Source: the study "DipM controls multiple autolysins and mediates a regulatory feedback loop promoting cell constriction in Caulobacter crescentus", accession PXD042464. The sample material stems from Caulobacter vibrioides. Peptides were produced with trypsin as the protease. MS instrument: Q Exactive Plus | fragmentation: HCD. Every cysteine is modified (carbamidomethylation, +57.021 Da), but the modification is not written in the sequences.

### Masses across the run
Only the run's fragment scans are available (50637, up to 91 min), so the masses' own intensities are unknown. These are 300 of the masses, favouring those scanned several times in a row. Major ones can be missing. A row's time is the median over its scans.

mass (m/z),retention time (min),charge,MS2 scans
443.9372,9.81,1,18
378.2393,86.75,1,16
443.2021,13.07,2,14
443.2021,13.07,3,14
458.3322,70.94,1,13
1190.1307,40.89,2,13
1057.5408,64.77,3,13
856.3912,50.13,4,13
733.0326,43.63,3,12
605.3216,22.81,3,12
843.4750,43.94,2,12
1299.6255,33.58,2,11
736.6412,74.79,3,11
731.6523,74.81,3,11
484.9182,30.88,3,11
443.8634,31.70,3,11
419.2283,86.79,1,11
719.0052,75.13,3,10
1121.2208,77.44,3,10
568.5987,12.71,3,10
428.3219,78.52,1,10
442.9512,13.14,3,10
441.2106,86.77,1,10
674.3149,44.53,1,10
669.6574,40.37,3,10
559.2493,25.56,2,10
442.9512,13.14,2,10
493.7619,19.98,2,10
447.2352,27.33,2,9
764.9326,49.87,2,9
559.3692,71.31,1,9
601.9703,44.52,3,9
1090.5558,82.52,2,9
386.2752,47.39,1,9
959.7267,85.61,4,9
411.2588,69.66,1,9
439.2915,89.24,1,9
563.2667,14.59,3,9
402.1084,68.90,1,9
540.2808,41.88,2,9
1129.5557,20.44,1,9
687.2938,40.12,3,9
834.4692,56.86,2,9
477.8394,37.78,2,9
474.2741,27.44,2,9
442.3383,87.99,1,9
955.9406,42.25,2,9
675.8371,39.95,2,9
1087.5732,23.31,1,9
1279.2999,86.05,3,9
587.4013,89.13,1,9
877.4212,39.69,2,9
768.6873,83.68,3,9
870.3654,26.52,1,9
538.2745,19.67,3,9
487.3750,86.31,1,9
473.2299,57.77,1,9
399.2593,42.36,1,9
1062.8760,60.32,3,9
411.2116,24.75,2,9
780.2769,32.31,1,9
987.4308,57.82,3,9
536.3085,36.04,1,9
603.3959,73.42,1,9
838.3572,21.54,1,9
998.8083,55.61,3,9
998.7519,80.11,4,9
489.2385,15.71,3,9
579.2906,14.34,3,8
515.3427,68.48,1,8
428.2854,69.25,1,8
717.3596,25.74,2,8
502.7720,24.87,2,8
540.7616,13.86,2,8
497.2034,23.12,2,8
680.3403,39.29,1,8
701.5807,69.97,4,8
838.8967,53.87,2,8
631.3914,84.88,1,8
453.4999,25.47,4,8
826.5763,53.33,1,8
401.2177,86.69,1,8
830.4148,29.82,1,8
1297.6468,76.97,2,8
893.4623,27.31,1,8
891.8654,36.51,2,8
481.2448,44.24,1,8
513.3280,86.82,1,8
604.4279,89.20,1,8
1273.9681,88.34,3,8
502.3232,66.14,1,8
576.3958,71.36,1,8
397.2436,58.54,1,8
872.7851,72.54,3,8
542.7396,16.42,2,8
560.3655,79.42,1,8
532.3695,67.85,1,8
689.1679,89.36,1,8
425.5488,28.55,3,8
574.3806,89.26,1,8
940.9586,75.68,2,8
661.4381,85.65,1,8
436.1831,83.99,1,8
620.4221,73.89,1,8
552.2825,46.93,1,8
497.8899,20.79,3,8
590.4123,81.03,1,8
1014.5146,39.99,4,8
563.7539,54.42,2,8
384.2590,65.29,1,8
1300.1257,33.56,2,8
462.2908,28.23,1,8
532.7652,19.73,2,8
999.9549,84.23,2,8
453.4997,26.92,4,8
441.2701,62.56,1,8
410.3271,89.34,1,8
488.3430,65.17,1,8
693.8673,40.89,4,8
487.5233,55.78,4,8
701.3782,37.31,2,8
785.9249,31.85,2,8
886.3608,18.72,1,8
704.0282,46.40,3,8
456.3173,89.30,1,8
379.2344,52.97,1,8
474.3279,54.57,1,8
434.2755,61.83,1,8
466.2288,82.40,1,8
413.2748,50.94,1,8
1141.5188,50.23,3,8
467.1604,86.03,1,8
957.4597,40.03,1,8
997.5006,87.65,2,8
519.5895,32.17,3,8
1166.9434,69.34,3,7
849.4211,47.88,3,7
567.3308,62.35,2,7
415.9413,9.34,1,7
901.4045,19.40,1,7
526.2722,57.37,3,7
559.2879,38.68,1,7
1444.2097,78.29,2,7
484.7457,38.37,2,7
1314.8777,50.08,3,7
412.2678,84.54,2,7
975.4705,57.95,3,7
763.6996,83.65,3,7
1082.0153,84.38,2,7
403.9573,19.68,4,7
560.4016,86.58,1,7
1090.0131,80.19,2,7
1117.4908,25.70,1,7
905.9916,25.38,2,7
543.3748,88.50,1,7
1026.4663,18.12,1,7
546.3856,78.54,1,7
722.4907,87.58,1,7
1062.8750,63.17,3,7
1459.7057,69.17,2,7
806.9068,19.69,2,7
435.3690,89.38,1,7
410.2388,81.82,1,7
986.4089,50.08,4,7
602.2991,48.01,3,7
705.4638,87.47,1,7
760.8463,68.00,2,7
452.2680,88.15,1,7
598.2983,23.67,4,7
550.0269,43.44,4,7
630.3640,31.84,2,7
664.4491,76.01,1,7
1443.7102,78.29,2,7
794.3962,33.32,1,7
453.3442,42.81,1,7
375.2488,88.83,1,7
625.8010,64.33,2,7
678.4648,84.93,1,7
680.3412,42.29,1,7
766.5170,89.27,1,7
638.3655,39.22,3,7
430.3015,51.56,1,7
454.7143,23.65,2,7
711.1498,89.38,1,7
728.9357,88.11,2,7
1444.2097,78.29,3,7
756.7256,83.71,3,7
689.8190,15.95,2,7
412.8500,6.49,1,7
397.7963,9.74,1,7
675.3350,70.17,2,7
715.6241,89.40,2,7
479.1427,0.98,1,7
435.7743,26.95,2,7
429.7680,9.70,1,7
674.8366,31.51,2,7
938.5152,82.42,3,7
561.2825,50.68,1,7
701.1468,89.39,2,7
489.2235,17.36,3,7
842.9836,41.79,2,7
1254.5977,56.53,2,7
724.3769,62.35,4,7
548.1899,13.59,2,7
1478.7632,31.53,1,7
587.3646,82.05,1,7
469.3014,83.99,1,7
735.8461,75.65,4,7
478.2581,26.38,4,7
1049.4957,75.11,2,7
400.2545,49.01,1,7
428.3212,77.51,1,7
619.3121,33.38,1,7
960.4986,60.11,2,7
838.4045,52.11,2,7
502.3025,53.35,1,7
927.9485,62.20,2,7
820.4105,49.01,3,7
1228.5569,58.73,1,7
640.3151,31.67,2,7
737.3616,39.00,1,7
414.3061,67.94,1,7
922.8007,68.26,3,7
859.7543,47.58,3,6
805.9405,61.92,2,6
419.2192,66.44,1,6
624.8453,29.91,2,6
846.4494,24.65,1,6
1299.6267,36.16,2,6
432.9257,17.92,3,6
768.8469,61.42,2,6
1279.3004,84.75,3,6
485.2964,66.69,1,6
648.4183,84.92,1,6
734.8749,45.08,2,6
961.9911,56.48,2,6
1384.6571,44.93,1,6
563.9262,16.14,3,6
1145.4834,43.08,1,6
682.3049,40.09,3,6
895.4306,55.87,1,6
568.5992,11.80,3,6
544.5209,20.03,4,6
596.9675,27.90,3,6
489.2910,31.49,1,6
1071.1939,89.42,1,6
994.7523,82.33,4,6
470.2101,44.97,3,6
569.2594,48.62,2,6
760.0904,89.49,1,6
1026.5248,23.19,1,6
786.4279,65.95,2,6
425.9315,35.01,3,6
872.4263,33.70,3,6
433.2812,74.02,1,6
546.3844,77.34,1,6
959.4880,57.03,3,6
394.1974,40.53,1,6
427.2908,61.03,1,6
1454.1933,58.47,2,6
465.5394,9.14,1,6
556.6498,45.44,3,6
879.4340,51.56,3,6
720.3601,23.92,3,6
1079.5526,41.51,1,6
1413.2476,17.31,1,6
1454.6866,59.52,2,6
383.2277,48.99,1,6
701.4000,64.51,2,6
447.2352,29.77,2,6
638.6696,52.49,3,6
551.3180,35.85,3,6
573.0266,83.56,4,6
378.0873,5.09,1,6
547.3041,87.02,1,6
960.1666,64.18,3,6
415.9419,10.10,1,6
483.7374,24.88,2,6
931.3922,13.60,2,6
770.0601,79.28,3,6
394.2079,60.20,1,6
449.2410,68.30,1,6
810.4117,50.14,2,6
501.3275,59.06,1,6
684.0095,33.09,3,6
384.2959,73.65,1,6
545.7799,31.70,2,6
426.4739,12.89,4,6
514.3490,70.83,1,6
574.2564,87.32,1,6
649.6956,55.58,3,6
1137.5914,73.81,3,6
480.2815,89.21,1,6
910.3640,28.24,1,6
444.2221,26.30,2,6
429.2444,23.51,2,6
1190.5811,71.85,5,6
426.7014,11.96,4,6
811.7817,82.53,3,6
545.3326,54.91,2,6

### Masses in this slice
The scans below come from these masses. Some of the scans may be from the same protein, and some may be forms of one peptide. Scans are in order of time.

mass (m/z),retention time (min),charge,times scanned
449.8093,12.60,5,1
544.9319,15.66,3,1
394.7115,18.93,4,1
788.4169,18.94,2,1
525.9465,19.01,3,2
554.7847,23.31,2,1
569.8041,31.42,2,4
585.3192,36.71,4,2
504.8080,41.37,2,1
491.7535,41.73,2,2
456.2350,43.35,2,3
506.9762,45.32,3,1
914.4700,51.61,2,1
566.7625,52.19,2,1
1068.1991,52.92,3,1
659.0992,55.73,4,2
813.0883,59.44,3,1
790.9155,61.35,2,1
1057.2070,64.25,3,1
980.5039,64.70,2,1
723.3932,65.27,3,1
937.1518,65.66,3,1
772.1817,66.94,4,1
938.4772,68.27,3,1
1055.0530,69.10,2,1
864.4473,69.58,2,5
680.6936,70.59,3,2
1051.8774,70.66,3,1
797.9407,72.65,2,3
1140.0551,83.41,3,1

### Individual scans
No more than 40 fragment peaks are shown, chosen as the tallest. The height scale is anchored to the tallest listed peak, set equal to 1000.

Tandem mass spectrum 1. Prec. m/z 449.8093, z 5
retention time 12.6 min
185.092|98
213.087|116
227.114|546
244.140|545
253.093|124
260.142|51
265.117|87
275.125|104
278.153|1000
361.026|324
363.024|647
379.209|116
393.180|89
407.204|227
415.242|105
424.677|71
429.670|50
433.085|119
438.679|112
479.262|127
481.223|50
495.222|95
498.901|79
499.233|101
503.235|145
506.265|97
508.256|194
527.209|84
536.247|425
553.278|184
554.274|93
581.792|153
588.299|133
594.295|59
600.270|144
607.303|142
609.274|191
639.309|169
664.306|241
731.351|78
Likeliest peptide: SRYEQSPDHHHDHLIDMK
Chance of being right: 90%
Source protein: Ferric uptake regulation protein (fur, A0A0H3C2M1)
Fragment matches:
mz,ion
278.15,y2
393.18,y3
506.27,y4
498.90,y12(3+)
244.14,b2
407.20,b3
536.25,b4
664.31,b5
260.14,y2-18
227.11,b2-17
379.21,a3
185.09,internal-SP
213.09,internal-PD
253.09,internal-DH
275.13,internal-HH
479.26,internal-DHLI
503.24,internal-HDHL
527.21,internal-DHHH
499.23,y12(3+) 13C

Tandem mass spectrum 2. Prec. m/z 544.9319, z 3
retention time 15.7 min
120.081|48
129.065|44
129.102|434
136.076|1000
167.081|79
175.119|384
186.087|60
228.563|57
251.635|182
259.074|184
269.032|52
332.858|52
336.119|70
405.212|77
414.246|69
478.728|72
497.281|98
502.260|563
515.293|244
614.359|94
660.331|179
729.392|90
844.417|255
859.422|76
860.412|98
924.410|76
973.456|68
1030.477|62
Likeliest peptide: RGSLTVDDEGTPTER
Chance of being right: 99%
Source protein: Zn-dependent protease TldD (CCNA_03522, A0A0H3CDI5)
Fragment matches:
mz,ion
175.12,y1
405.21,y3
502.26,y4
251.64,y4(2+)
660.33,y6
414.25,b4
515.29,b5
614.36,b6
729.39,b7
844.42,b8
973.46,b9
1030.48,b10
497.28,b5-18
478.73,b9-17(2+)

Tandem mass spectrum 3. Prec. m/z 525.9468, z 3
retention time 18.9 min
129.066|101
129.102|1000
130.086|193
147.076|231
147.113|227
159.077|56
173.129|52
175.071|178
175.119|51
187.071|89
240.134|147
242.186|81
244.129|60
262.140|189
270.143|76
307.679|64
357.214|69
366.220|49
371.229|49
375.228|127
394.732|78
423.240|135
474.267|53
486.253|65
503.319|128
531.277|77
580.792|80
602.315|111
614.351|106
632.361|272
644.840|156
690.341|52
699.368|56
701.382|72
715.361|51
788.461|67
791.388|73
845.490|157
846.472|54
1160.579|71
Likeliest peptide: SSLKDAEGGVEKLDK
Chance of being right: 99%
Source protein: TraB superfamily protein (CCNA_02312, A0A0H3CA42)
Fragment matches:
mz,ion
147.11,y1
262.14,y2
503.32,y4
632.36,y5
366.22,y6(2+)
394.73,y7(2+)
423.24,y8(2+)
1160.58,y11
580.79,y11(2+)
644.84,y12(2+)
701.38,y13(2+)
175.07,b2
531.28,b5
602.32,b6
715.36,b14(2+)
129.10,y1-18
130.09,y1-17
244.13,y2-18
357.21,y3-18
614.35,y5-18
307.68,y5-18(2+)
270.14,b3-18
147.08,a2
159.08,internal-DA-28
187.07,internal-DA
242.19,internal-LK
371.23,internal-EKL
486.25,internal-EKLD

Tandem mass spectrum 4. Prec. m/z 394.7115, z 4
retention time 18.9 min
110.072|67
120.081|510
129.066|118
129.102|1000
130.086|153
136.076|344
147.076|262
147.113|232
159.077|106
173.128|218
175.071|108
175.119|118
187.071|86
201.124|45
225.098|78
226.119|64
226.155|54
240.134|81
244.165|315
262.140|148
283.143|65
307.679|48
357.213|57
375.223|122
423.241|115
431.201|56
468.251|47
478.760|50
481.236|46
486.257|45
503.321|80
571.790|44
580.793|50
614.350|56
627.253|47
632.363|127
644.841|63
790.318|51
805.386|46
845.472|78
Same neutral mass as scan 3, at another charge and at about the same time. The peaks in common include that scan's b2, y1, y2, y4, y5, y8(2+), y11(2+) and y12(2+).
Likeliest peptide: SSLKDAEGGVEKLDK
Chance of being right: 99%
Source protein: TraB superfamily protein (CCNA_02312, A0A0H3CA42)
Fragment matches:
mz,ion
147.11,y1
262.14,y2
375.22,y3
503.32,y4
632.36,y5
845.47,y8
423.24,y8(2+)
580.79,y11(2+)
644.84,y12(2+)
175.07,b2
129.10,y1-18
130.09,y1-17
357.21,y3-18
614.35,y5-18
307.68,y5-18(2+)
478.76,y9-18(2+)
571.79,y11-18(2+)
147.08,a2
486.26,internal-EKLD

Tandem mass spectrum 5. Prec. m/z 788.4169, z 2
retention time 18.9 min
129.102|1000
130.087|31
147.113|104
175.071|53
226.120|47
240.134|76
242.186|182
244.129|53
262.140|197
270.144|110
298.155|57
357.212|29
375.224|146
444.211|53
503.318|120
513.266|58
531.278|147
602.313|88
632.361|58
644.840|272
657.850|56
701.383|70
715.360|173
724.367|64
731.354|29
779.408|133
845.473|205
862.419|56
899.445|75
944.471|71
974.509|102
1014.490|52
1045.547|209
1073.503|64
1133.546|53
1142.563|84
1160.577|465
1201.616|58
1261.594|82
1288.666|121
The same neutral mass as scan 3, in a different charge state and at about the same time. Recurring here: that scan's b14(2+), y1, y2, y4, y5, y11, y12(2+) and y13(2+).
Likeliest peptide: SSLKDAEGGVEKLDK
Chance of being right: 99%
Source protein: TraB superfamily protein (CCNA_02312, A0A0H3CA42)
Fragment matches:
mz,ion
147.11,y1
262.14,y2
375.22,y3
503.32,y4
632.36,y5
845.47,y8
974.51,y9
1045.55,y10
1160.58,y11
1288.67,y12
644.84,y12(2+)
701.38,y13(2+)
175.07,b2
531.28,b5
602.31,b6
731.35,b7
944.47,b10
1073.50,b11
1201.62,b12
657.85,b13(2+)
715.36,b14(2+)
129.10,y1-18
130.09,y1-17
244.13,y2-18
357.21,y3-18
1142.56,y11-18
270.14,b3-18
513.27,b5-18
779.41,precursor-18(2+)
242.19,internal-LK
444.21,internal-KDAE

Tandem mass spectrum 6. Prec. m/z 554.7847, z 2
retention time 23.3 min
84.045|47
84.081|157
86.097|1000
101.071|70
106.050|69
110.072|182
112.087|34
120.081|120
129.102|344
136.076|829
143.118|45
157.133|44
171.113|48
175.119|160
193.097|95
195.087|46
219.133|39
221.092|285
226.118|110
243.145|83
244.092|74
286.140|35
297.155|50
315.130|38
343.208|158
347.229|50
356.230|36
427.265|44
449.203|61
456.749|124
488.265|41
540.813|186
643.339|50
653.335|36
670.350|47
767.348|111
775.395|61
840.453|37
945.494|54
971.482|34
Likeliest peptide: YGLDQANKLS
Chance of being right: 99%
Source protein: TraB superfamily protein (CCNA_02312, A0A0H3CA42)
Fragment matches:
mz,ion
106.05,y1
219.13,y2
347.23,y3
775.40,y7
945.49,y9
221.09,b2
449.20,b4
643.34,y6-17
193.10,a2
143.12,internal-GL-28
171.11,internal-GL
243.15,internal-NK
244.09,internal-DQ
286.14,internal-GLD
315.13,internal-DQA
356.23,internal-NKL
427.27,internal-ANKL
84.05,immonium Q-17
84.08,immonium K-17
86.10,immonium L/I
101.07,immonium Q
136.08,immonium Y

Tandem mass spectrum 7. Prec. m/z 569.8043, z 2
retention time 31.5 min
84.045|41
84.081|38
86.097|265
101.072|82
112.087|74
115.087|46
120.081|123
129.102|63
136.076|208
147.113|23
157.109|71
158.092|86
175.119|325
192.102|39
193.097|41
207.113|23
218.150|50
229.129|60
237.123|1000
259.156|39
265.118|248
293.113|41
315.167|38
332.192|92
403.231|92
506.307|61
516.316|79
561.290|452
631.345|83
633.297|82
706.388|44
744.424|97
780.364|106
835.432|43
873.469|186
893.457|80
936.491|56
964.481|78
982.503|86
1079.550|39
Likeliest peptide: RFEAEFLAR
Chance of being right: 99%
Source protein: ATP synthase subunit alpha (atpA, B8H5I2)
Fragment matches:
mz,ion
175.12,y1
506.31,y4
706.39,y6
835.43,y7
982.50,y8
633.30,b5
780.36,b6
893.46,b7
964.48,b8
157.11,y1-18
158.09,y1-17
229.13,y2-17
936.49,a8
561.29,precursor-17(2+)
84.05,immonium E-18
86.10,immonium L/I
112.09,immonium R-17
120.08,immonium F

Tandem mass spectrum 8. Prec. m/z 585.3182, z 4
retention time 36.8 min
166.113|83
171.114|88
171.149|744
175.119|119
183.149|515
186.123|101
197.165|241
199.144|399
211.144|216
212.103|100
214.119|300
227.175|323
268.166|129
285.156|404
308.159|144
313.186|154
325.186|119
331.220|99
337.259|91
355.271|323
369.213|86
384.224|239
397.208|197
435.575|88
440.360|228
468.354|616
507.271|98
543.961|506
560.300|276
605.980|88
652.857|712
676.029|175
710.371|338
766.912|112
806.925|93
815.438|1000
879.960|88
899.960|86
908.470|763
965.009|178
Likeliest peptide: VVNPLGEPIDGKGPIQYTERR
Chance of being right: 99%
Source protein: ATP synthase subunit alpha (atpA, B8H5I2)
Fragment matches:
mz,ion
175.12,y1
331.22,y2
166.11,y2(2+)
560.30,y9(2+)
652.86,y11(2+)
435.58,y11(3+)
710.37,y12(2+)
766.91,y13(2+)
815.44,y14(2+)
543.96,y14(3+)
879.96,y15(2+)
908.47,y16(2+)
605.98,y16(3+)
965.01,y17(2+)
676.03,y18(3+)
507.27,y18(4+)
199.14,b2
313.19,b3
806.93,y14-17(2+)
899.96,y16-17(2+)
171.15,a2
171.11,internal-LG
183.15,internal-PL-28
186.12,internal-GK
211.14,internal-PL
212.10,internal-NP
214.12,internal-VN
268.17,internal-PLG
325.19,internal-NPL
397.21,internal-PLGE

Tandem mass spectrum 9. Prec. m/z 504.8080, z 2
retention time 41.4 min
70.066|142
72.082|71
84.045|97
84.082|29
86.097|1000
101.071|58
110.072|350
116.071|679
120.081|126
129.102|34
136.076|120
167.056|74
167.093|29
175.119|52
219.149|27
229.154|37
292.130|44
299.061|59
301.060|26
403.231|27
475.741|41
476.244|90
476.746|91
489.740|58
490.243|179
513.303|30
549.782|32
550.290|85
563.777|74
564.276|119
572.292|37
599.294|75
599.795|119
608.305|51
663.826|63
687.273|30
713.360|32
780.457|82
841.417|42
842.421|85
Likeliest peptide: VDVKAPGIIP
Chance of being right: 35%
Lower-ranked matches: something else, 65%
Source protein: ATP synthase subunit alpha (atpA, B8H5I2), if the peptide is right
Fragment matches:
mz,ion
116.07,y1
229.15,y2
513.30,b5
780.46,b8
70.07,immonium P
72.08,immonium V
84.08,immonium K-17
86.10,immonium L/I

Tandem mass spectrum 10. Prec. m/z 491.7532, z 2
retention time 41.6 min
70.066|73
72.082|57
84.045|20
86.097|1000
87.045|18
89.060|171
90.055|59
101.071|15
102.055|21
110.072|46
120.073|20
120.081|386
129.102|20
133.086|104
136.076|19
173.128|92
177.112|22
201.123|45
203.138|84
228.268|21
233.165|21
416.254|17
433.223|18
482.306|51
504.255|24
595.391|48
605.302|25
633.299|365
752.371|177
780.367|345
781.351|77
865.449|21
Likeliest peptide: RFEAEFLA
Chance of being right: 98%
Source protein: ATP synthase subunit alpha (atpA, B8H5I2)
Fragment matches:
mz,ion
90.06,y1
203.14,y2
433.22,b3
504.26,b4
633.30,b5
780.37,b6
605.30,a5
752.37,a6
84.05,immonium E-18
86.10,immonium L/I
102.06,immonium E
120.08,immonium F

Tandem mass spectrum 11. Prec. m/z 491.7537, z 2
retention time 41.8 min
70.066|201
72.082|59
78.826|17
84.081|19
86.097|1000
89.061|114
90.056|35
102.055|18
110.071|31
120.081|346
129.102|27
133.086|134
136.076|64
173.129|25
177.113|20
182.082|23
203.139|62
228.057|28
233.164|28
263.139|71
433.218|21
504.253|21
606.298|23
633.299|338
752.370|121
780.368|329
The same precursor as scan 10 and at about the same time. The peaks in common include that scan's b3, b4, b5, b6, y1 and y2.
Likeliest peptide: RFEAEFLA
Chance of being right: 98%
Source protein: ATP synthase subunit alpha (atpA, B8H5I2)
Fragment matches:
mz,ion
90.06,y1
203.14,y2
433.22,b3
504.25,b4
633.30,b5
780.37,b6
752.37,a6
86.10,immonium L/I
102.06,immonium E
120.08,immonium F

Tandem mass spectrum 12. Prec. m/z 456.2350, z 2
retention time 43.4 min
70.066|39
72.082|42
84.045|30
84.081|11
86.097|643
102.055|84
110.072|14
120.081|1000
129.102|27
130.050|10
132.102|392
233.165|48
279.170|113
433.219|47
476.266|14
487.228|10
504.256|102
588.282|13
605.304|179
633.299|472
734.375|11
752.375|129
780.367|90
Relative to scan 10, the neutral mass is about 71.04 Da lighter. Recurring here: that scan's b3, b4, b5 and b6. Moved by the same mass: scan 10's y2 to 132.10 (y1 here).
Likeliest peptide: RFEAEFL
Chance of being right: 95%
Source protein: ATP synthase subunit alpha (atpA, B8H5I2)
Fragment matches:
mz,ion
132.10,y1
279.17,y2
433.22,b3
504.26,b4
633.30,b5
780.37,b6
487.23,b4-17
605.30,a5
752.38,a6
84.05,immonium E-18
86.10,immonium L/I
102.06,immonium E
120.08,immonium F

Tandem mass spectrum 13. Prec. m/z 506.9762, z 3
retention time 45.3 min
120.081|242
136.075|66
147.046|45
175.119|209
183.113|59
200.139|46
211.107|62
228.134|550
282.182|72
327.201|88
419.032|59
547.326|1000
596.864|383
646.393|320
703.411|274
Likeliest peptide: LNVVPVRVPGLAER
Chance of being right: 90%
Source protein: Nitrogen assimilation regulatory protein ntrX (ntrX, A0A0H3C963)
Fragment matches:
mz,ion
175.12,y1
547.33,y10(2+)
596.86,y11(2+)
646.39,y12(2+)
703.41,y13(2+)
228.13,b2
327.20,b3
211.11,b2-17
200.14,a2

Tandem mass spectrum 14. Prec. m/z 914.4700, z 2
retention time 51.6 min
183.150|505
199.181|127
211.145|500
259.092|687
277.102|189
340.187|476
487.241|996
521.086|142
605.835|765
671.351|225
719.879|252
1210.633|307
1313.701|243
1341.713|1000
Likeliest peptide: LIDHRLELYGMPLEE
Chance of being right: 90%
Source protein: Ferric uptake regulation protein (fur, A0A0H3C2M1)
Fragment matches:
mz,ion
277.10,y2
487.24,y4
605.84,b10(2+)
1341.71,b11
671.35,b11(2+)
719.88,b12(2+)
259.09,y2-18
199.18,a2
1313.70,a11
183.15,internal-PL-28
211.15,internal-PL
340.19,internal-PLE

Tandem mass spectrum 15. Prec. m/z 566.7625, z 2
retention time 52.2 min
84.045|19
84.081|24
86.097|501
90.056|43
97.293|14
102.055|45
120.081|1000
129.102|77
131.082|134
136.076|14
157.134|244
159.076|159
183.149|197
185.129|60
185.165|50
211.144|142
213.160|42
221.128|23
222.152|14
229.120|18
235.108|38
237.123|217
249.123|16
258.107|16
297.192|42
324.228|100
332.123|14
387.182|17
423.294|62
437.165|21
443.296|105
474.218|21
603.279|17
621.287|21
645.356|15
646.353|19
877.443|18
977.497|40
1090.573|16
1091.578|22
Likeliest peptide: SALDSFSSTFA
Chance of being right: 99%
Source protein: ATP synthase subunit alpha (atpA, B8H5I2)
Fragment matches:
mz,ion
90.06,y1
237.12,y2
159.08,b2
474.22,b5
621.29,b6
603.28,b6-18
131.08,a2
157.13,internal-AL-28
185.13,internal-AL
221.13,internal-TF-28
229.12,internal-LD
235.11,internal-SF
249.12,internal-TF
437.17,internal-DSFS
86.10,immonium L/I
120.08,immonium F

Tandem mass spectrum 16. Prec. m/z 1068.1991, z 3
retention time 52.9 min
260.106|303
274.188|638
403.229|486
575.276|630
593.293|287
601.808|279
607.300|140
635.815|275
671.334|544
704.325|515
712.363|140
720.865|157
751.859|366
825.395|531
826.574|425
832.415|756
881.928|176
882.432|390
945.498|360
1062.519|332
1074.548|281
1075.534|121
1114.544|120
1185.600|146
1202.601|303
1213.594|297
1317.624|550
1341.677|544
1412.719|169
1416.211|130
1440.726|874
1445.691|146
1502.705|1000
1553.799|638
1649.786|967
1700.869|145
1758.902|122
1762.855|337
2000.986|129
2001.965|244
Likeliest peptide: GMALNLERDNVGAVIFGQDQEIKEGDEVR
Chance of being right: 99%
Source protein: ATP synthase subunit alpha (atpA, B8H5I2)
Fragment matches:
mz,ion
274.19,y2
403.23,y3
575.28,y5
704.33,y6
832.42,y7
945.50,y8
1074.55,y9
1202.60,y10
601.81,y10(2+)
1317.62,y11
1445.69,y12
1502.71,y13
751.86,y13(2+)
1649.79,y14
825.40,y14(2+)
1762.86,y15
881.93,y15(2+)
260.11,b3
1114.54,b10
1213.59,b11
607.30,b11(2+)
635.82,b12(2+)
1341.68,b13
671.33,b13(2+)
1440.73,b14
720.87,b14(2+)
1553.80,b15
1700.87,b16
2000.99,b19
593.29,y10-17(2+)
712.36,b14-17(2+)
1185.60,a11
1062.52,precursor-17(3+)

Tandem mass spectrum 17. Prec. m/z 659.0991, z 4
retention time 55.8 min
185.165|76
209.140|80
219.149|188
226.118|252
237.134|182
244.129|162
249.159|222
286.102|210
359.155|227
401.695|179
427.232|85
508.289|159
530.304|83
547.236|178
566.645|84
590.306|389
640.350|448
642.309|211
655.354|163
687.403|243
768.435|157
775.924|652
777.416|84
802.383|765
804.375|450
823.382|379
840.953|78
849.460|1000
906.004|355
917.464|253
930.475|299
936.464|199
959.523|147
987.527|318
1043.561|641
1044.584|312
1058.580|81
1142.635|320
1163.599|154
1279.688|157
Likeliest peptide: DKDSTIYLFGTIHVLKPDTQWR
Chance of being right: 99%
Source protein: TraB superfamily protein (CCNA_02312, A0A0H3CA42)
Fragment matches:
mz,ion
590.31,y4
802.38,y6
401.70,y6(2+)
930.48,y7
1043.56,y8
1142.64,y9
1279.69,y10
640.35,y10(2+)
427.23,y10(3+)
775.92,y13(2+)
849.46,y14(2+)
566.65,y14(3+)
906.00,y15(2+)
987.53,y16(2+)
244.13,b2
359.16,b3
547.24,b5
823.38,b7
936.46,b8
840.95,y14-17(2+)
226.12,b2-18
642.31,b6-18
209.14,internal-HV-28
237.13,internal-HV

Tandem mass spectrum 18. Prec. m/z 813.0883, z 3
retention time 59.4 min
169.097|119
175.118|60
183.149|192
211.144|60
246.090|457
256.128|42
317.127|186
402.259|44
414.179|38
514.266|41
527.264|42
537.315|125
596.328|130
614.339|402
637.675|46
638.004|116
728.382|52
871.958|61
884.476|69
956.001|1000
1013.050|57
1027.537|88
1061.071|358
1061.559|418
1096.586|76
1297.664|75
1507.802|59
Likeliest peptide: MNAPIPASSLSILDAAGVDPDRAR
Chance of being right: 90%
Source protein: Zn-dependent protease TldD (CCNA_03522, A0A0H3CDI5)
Fragment matches:
mz,ion
175.12,y1
402.26,y3
614.34,y5
1027.54,y10
514.27,y10(2+)
728.38,y14(2+)
871.96,y17(2+)
956.00,y19(2+)
1061.07,y21(2+)
1096.59,y22(2+)
246.09,b2
317.13,b3
414.18,b4
527.26,b5
596.33,y5-18
169.10,internal-AP
183.15,internal-PI-28
211.14,internal-PI
256.13,internal-PAS

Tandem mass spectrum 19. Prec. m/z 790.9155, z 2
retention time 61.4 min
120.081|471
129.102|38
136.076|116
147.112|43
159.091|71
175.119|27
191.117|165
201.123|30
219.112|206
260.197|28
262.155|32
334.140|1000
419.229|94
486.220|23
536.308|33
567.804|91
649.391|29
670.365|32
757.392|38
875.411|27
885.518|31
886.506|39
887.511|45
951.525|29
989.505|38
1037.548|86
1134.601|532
Likeliest peptide: FADLPSATEIEFLK
Chance of being right: 99%
Source protein: TraB superfamily protein (CCNA_02312, A0A0H3CA42)
Fragment matches:
mz,ion
147.11,y1
260.20,y2
536.31,y4
649.39,y5
1037.55,y9
1134.60,y10
567.80,y10(2+)
219.11,b2
334.14,b3
129.10,y1-18
191.12,a2
486.22,internal-PSATE
120.08,immonium F

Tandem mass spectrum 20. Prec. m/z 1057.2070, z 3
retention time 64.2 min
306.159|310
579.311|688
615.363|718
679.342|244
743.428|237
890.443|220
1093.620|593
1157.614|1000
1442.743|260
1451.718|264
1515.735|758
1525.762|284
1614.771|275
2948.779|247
Likeliest peptide: IDKALADSGDLTLELVGADDPAVM[Oxidation]QPLVMR
Chance of being right: 90%
Source protein: TraB superfamily protein (CCNA_02312, A0A0H3CA42)
Fragment matches:
mz,ion
306.16,y2
615.36,y5
743.43,y6
890.44,y7
1157.61,y10
579.31,y10(2+)
1515.74,y14
1614.77,y15
1442.74,b14
1093.62,y10-64
1451.72,y14-64

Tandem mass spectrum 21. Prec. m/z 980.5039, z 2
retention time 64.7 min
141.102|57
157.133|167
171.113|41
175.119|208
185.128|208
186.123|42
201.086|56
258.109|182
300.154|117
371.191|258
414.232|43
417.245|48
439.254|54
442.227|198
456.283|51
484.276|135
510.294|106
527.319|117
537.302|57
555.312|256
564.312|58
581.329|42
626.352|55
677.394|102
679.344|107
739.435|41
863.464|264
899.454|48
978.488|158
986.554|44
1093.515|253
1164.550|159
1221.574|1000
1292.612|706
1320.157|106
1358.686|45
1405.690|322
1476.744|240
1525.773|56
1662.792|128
Likeliest peptide: AILGEALAGADDGELFLER
Chance of being right: 99%
Source protein: Zn-dependent protease TldD (CCNA_03522, A0A0H3CDI5)
Fragment matches:
mz,ion
175.12,y1
417.25,y3
564.31,y4
677.39,y5
863.46,y7
978.49,y8
1093.52,y9
1164.55,y10
1221.57,y11
1292.61,y12
1405.69,y13
1476.74,y14
1662.79,y16
185.13,b2
484.28,b5
555.31,b6
739.44,b8
537.30,b6-18
157.13,a2
456.28,a5
527.32,a6
171.11,internal-LG
201.09,internal-EA
258.11,internal-GEA
300.15,internal-LGE
371.19,internal-LGEA

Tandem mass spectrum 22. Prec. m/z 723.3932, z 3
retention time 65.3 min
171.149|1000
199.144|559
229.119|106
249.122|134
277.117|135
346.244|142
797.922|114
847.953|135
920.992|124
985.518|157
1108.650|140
Likeliest peptide: VVEFVDEEIEALQHAIAKK
Chance of being right: 90%
Source protein: Ferric uptake regulation protein (fur, A0A0H3C2M1)
Fragment matches:
mz,ion
346.24,y3
1108.65,y10
797.92,y14(2+)
920.99,y16(2+)
985.52,y17(2+)
199.14,b2
171.15,a2
229.12,internal-VE
249.12,internal-EF-28
277.12,internal-EF

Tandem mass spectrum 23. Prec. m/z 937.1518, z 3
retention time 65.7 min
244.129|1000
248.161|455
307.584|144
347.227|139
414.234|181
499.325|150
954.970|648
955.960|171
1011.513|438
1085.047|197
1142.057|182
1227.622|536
Likeliest peptide: SGVLGINFLGNAEYSDNDLRDVIVTK
Chance of being right: 90%
Source protein: Outer membrane protein assembly factor BamA (bamA, A0A0H3C9L0)
Fragment matches:
mz,ion
248.16,y2
347.23,y3
954.97,y17(2+)
1011.51,y18(2+)
1085.05,y19(2+)
1142.06,y20(2+)
244.13,b3
414.23,b5

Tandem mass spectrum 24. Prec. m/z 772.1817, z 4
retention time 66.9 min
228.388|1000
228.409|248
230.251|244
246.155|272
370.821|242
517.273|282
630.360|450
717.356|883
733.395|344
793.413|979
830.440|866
Likeliest peptide: VLGPVGAPIGLHLIKDDELNQLYLAAEAR
Chance of being right: 60%
Lower-ranked matches: something else, 40%
Source protein: Acetyltransferase, GNAT family (CCNA_00859, A0A0H3C7Z7), if the peptide is right
Fragment matches:
mz,ion
246.16,y2
517.27,y5
630.36,y6
793.41,y7

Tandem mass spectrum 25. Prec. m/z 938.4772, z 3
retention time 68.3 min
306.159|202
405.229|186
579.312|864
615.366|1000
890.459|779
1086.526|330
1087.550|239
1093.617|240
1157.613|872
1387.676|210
Relative to scan 20, this peptide measures about 356.19 Da lighter. Recurring here: that scan's y2, y5, y7, y10 and y10(2+).
Likeliest peptide: ALADSGDLTLELVGADDPAVM[Oxidation]QPLVMR
Chance of being right: 90%
Source protein: TraB superfamily protein (CCNA_02312, A0A0H3CA42)
Fragment matches:
mz,ion
306.16,y2
405.23,y3
615.37,y5
890.46,y7
1157.61,y10
579.31,y10(2+)
1387.68,y12
1086.53,b11
1093.62,y10-64

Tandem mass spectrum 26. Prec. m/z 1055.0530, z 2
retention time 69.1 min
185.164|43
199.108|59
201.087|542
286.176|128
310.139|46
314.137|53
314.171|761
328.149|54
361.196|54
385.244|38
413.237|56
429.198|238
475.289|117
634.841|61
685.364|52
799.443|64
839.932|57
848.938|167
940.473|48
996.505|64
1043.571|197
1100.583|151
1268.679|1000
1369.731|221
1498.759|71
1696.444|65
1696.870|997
Likeliest peptide: AEIVPTETPAGPFPLEVWR
Chance of being right: 99%
Source protein: Acetyltransferase, GNAT family (CCNA_00859, A0A0H3C7Z7)
Fragment matches:
mz,ion
361.20,y2
799.44,y6
1043.57,y8
1100.58,y9
1268.68,y11
634.84,y11(2+)
1369.73,y12
685.36,y12(2+)
1498.76,y13
1696.87,y15
848.94,y15(2+)
201.09,b2
314.17,b3
413.24,b4
839.93,y15-18(2+)
286.18,a3
385.24,a4
199.11,internal-PT
310.14,internal-PTE-18
328.15,internal-PTE
429.20,internal-PTET

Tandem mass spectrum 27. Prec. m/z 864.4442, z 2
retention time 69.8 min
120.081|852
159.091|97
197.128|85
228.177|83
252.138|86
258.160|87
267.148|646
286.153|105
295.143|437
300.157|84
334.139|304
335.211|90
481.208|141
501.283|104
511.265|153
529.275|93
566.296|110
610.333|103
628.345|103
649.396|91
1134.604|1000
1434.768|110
Against scan 19, the neutral mass is about 147.06 Da heavier. Recurring here: scan 19's y5 and y10. Shifted by that mass: scan 19's b3 to 481.21 (b4 here).
Likeliest peptide: FFADLPSATEIEFLK
Chance of being right: 90%
Source protein: TraB superfamily protein (CCNA_02312, A0A0H3CA42)
Fragment matches:
mz,ion
649.40,y5
1134.60,y10
295.14,b2
481.21,b4
267.15,a2
300.16,internal-ADL
334.14,internal-FAD
120.08,immonium F

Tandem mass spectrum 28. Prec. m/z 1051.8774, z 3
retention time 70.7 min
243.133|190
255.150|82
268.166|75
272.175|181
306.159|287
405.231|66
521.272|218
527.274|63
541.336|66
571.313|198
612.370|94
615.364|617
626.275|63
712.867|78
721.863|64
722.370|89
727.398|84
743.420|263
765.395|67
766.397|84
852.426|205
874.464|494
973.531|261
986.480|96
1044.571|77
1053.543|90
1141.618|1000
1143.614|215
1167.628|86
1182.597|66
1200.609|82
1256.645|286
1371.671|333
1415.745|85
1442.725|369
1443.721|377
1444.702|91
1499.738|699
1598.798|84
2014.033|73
Compared with scan 20, this peptide measures about 15.99 Da lighter. The peaks in common include that scan's b14, y2, y5 and y6. Moved by the same mass, divided by the ion's charge: that scan's y7 to 874.46, y10 to 1141.62, y10(2+) to 571.31, y14 to 1499.74, y15 to 1598.80.
Likeliest peptide: IDKALADSGDLTLELVGADDPAVMQPLVMR
Chance of being right: 99%
Source protein: TraB superfamily protein (CCNA_02312, A0A0H3CA42)
Fragment matches:
mz,ion
306.16,y2
405.23,y3
615.36,y5
743.42,y6
874.46,y7
973.53,y8
1044.57,y9
1141.62,y10
571.31,y10(2+)
1256.65,y11
1371.67,y12
1499.74,y14
1598.80,y15
541.34,b5
612.37,b6
727.40,b7
986.48,b10
1200.61,b12
1442.73,b14
721.86,b14(2+)
1182.60,b12-18
712.87,b14-18(2+)
243.13,internal-LE
268.17,internal-PAV
722.37,b14(2+) 13C
1443.72,b14 13C

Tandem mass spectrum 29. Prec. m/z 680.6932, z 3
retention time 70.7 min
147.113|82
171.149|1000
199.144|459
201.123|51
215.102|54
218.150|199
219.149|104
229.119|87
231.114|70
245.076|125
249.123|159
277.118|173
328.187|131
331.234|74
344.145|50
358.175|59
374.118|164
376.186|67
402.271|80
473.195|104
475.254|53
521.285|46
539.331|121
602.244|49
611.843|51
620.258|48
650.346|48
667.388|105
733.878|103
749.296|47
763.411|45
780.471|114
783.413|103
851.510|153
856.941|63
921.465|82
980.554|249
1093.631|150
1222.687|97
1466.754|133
Compared with scan 22, this peptide measures about 128.10 Da lighter. Shared peaks include that scan's b2. Shifted by that mass, divided by the ion's charge: that scan's y3 to 218.15 (y2 here), y10 to 980.55 (y9 here), y14(2+) to 733.88 (y13(2+) here), y16(2+) to 856.94 (y15(2+) here), y17(2+) to 921.47 (y16(2+) here).
Likeliest peptide: VVEFVDEEIEALQHAIAK
Chance of being right: 99%
Source protein: Ferric uptake regulation protein (fur, A0A0H3C2M1)
Fragment matches:
mz,ion
147.11,y1
218.15,y2
331.23,y3
402.27,y4
539.33,y5
667.39,y6
780.47,y7
851.51,y8
980.55,y9
1093.63,y10
1222.69,y11
611.84,y11(2+)
1466.75,y13
733.88,y13(2+)
783.41,y14(2+)
856.94,y15(2+)
921.47,y16(2+)
199.14,b2
328.19,b3
475.25,b4
201.12,y2-17
171.15,a2
215.10,internal-VD
229.12,internal-VE
245.08,internal-DE
249.12,internal-EF-28
277.12,internal-EF
344.15,internal-VDE
358.18,internal-VEF-18
374.12,internal-DEE
376.19,internal-VEF

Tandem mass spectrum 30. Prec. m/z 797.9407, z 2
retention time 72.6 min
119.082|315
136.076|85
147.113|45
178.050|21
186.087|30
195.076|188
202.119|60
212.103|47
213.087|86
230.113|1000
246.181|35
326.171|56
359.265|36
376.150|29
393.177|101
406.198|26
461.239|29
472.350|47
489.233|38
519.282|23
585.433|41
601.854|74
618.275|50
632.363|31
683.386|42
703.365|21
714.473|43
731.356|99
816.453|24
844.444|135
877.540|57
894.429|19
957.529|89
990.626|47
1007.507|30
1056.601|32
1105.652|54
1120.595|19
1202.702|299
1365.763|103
Likeliest peptide: TQYPDLYELLLVK
Chance of being right: 99%
Source protein: TraB superfamily protein (CCNA_02312, A0A0H3CA42)
Fragment matches:
mz,ion
147.11,y1
246.18,y2
359.27,y3
472.35,y4
585.43,y5
714.47,y6
877.54,y7
990.63,y8
1105.65,y9
1202.70,y10
601.85,y10(2+)
1365.76,y11
683.39,y11(2+)
230.11,b2
393.18,b3
212.10,b2-18
213.09,b2-17
376.15,b3-17
202.12,a2
326.17,internal-PDL
406.20,internal-LYE
489.23,internal-YPDL
519.28,internal-LYEL
618.28,internal-PDLYE
731.36,internal-PDLYEL
136.08,immonium Y

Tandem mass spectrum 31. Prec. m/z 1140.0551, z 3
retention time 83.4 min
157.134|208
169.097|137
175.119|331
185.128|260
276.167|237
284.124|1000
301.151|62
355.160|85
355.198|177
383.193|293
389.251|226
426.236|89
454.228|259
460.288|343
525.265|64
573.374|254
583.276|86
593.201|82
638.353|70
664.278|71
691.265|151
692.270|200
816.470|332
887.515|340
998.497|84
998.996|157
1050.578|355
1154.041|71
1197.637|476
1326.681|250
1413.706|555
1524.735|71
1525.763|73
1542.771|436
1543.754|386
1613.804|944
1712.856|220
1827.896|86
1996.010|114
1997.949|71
Likeliest peptide: not identified

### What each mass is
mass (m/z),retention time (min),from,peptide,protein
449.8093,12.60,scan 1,SRYEQSPDHHHDHLIDMK,fur
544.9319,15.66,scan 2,RGSLTVDDEGTPTER,Zn-dependent protease TldD (A0A0H3CDI5)
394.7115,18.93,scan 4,SSLKDAEGGVEKLDK,TraB superfamily protein (A0A0H3CA42)
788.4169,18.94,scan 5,SSLKDAEGGVEKLDK,TraB superfamily protein (A0A0H3CA42)
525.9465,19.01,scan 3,SSLKDAEGGVEKLDK,TraB superfamily protein (A0A0H3CA42)
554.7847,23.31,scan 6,YGLDQANKLS,TraB superfamily protein (A0A0H3CA42)
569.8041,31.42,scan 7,RFEAEFLAR,atpA
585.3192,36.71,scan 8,VVNPLGEPIDGKGPIQYTERR,atpA
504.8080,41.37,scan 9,VDVKAPGIIP (only a guess),"atpA, if the peptide is right"
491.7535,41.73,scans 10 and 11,RFEAEFLA,atpA
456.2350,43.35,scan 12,RFEAEFL,atpA
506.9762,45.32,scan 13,LNVVPVRVPGLAER,ntrX
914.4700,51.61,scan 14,LIDHRLELYGMPLEE,fur
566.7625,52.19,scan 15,SALDSFSSTFA,atpA
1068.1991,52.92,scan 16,GMALNLERDNVGAVIFGQDQEIKEGDEVR,atpA
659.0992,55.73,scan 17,DKDSTIYLFGTIHVLKPDTQWR,TraB superfamily protein (A0A0H3CA42)
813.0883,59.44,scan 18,MNAPIPASSLSILDAAGVDPDRAR,Zn-dependent protease TldD (A0A0H3CDI5)
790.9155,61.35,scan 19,FADLPSATEIEFLK,TraB superfamily protein (A0A0H3CA42)
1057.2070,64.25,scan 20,IDKALADSGDLTLELVGADDPAVM[Oxidation]QPLVMR,TraB superfamily protein (A0A0H3CA42)
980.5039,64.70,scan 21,AILGEALAGADDGELFLER,Zn-dependent protease TldD (A0A0H3CDI5)
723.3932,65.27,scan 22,VVEFVDEEIEALQHAIAKK,fur
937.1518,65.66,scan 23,SGVLGINFLGNAEYSDNDLRDVIVTK,bamA
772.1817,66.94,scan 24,VLGPVGAPIGLHLIKDDELNQLYLAAEAR (uncertain),"Acetyltransferase, GNAT family (A0A0H3C7Z7), if the peptide is right"
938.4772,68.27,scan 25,ALADSGDLTLELVGADDPAVM[Oxidation]QPLVMR,TraB superfamily protein (A0A0H3CA42)
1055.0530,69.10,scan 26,AEIVPTETPAGPFPLEVWR,"Acetyltransferase, GNAT family (A0A0H3C7Z7)"
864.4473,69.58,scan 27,FFADLPSATEIEFLK,TraB superfamily protein (A0A0H3CA42)
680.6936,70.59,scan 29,VVEFVDEEIEALQHAIAK,fur
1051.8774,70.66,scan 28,IDKALADSGDLTLELVGADDPAVMQPLVMR,TraB superfamily protein (A0A0H3CA42)
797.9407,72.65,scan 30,TQYPDLYELLLVK,TraB superfamily protein (A0A0H3CA42)
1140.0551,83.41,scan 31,no label,-

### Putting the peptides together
- Scans 1, 14, 22 and 29: 4 peptides of Ferric uptake regulation protein (fur, A0A0H3C2M1). These scans cover residues 77-94, 98-116 and 121-135 of its 135 residues.
- Scans 2, 18 and 21: 3 peptides of Zn-dependent protease TldD (CCNA_03522, A0A0H3CDI5). These scans cover residues 1-43 and 302-316 of its 478 residues.
- Scans 3, 4, 5, 6, 17, 19, 20, 25, 27, 28 and 30: 8 peptides of TraB superfamily protein (CCNA_02312, A0A0H3CA42). These scans cover residues 39-60, 64-103, 183-212 and 235-247 of its 296 residues.
- Scans 7, 8, 10, 11, 12, 15 and 16: 6 peptides of ATP synthase subunit alpha (atpA, B8H5I2). These scans cover residues 62-90, 108-128, 464-472 and 500-510 of its 510 residues. Scan 9 may belong here too.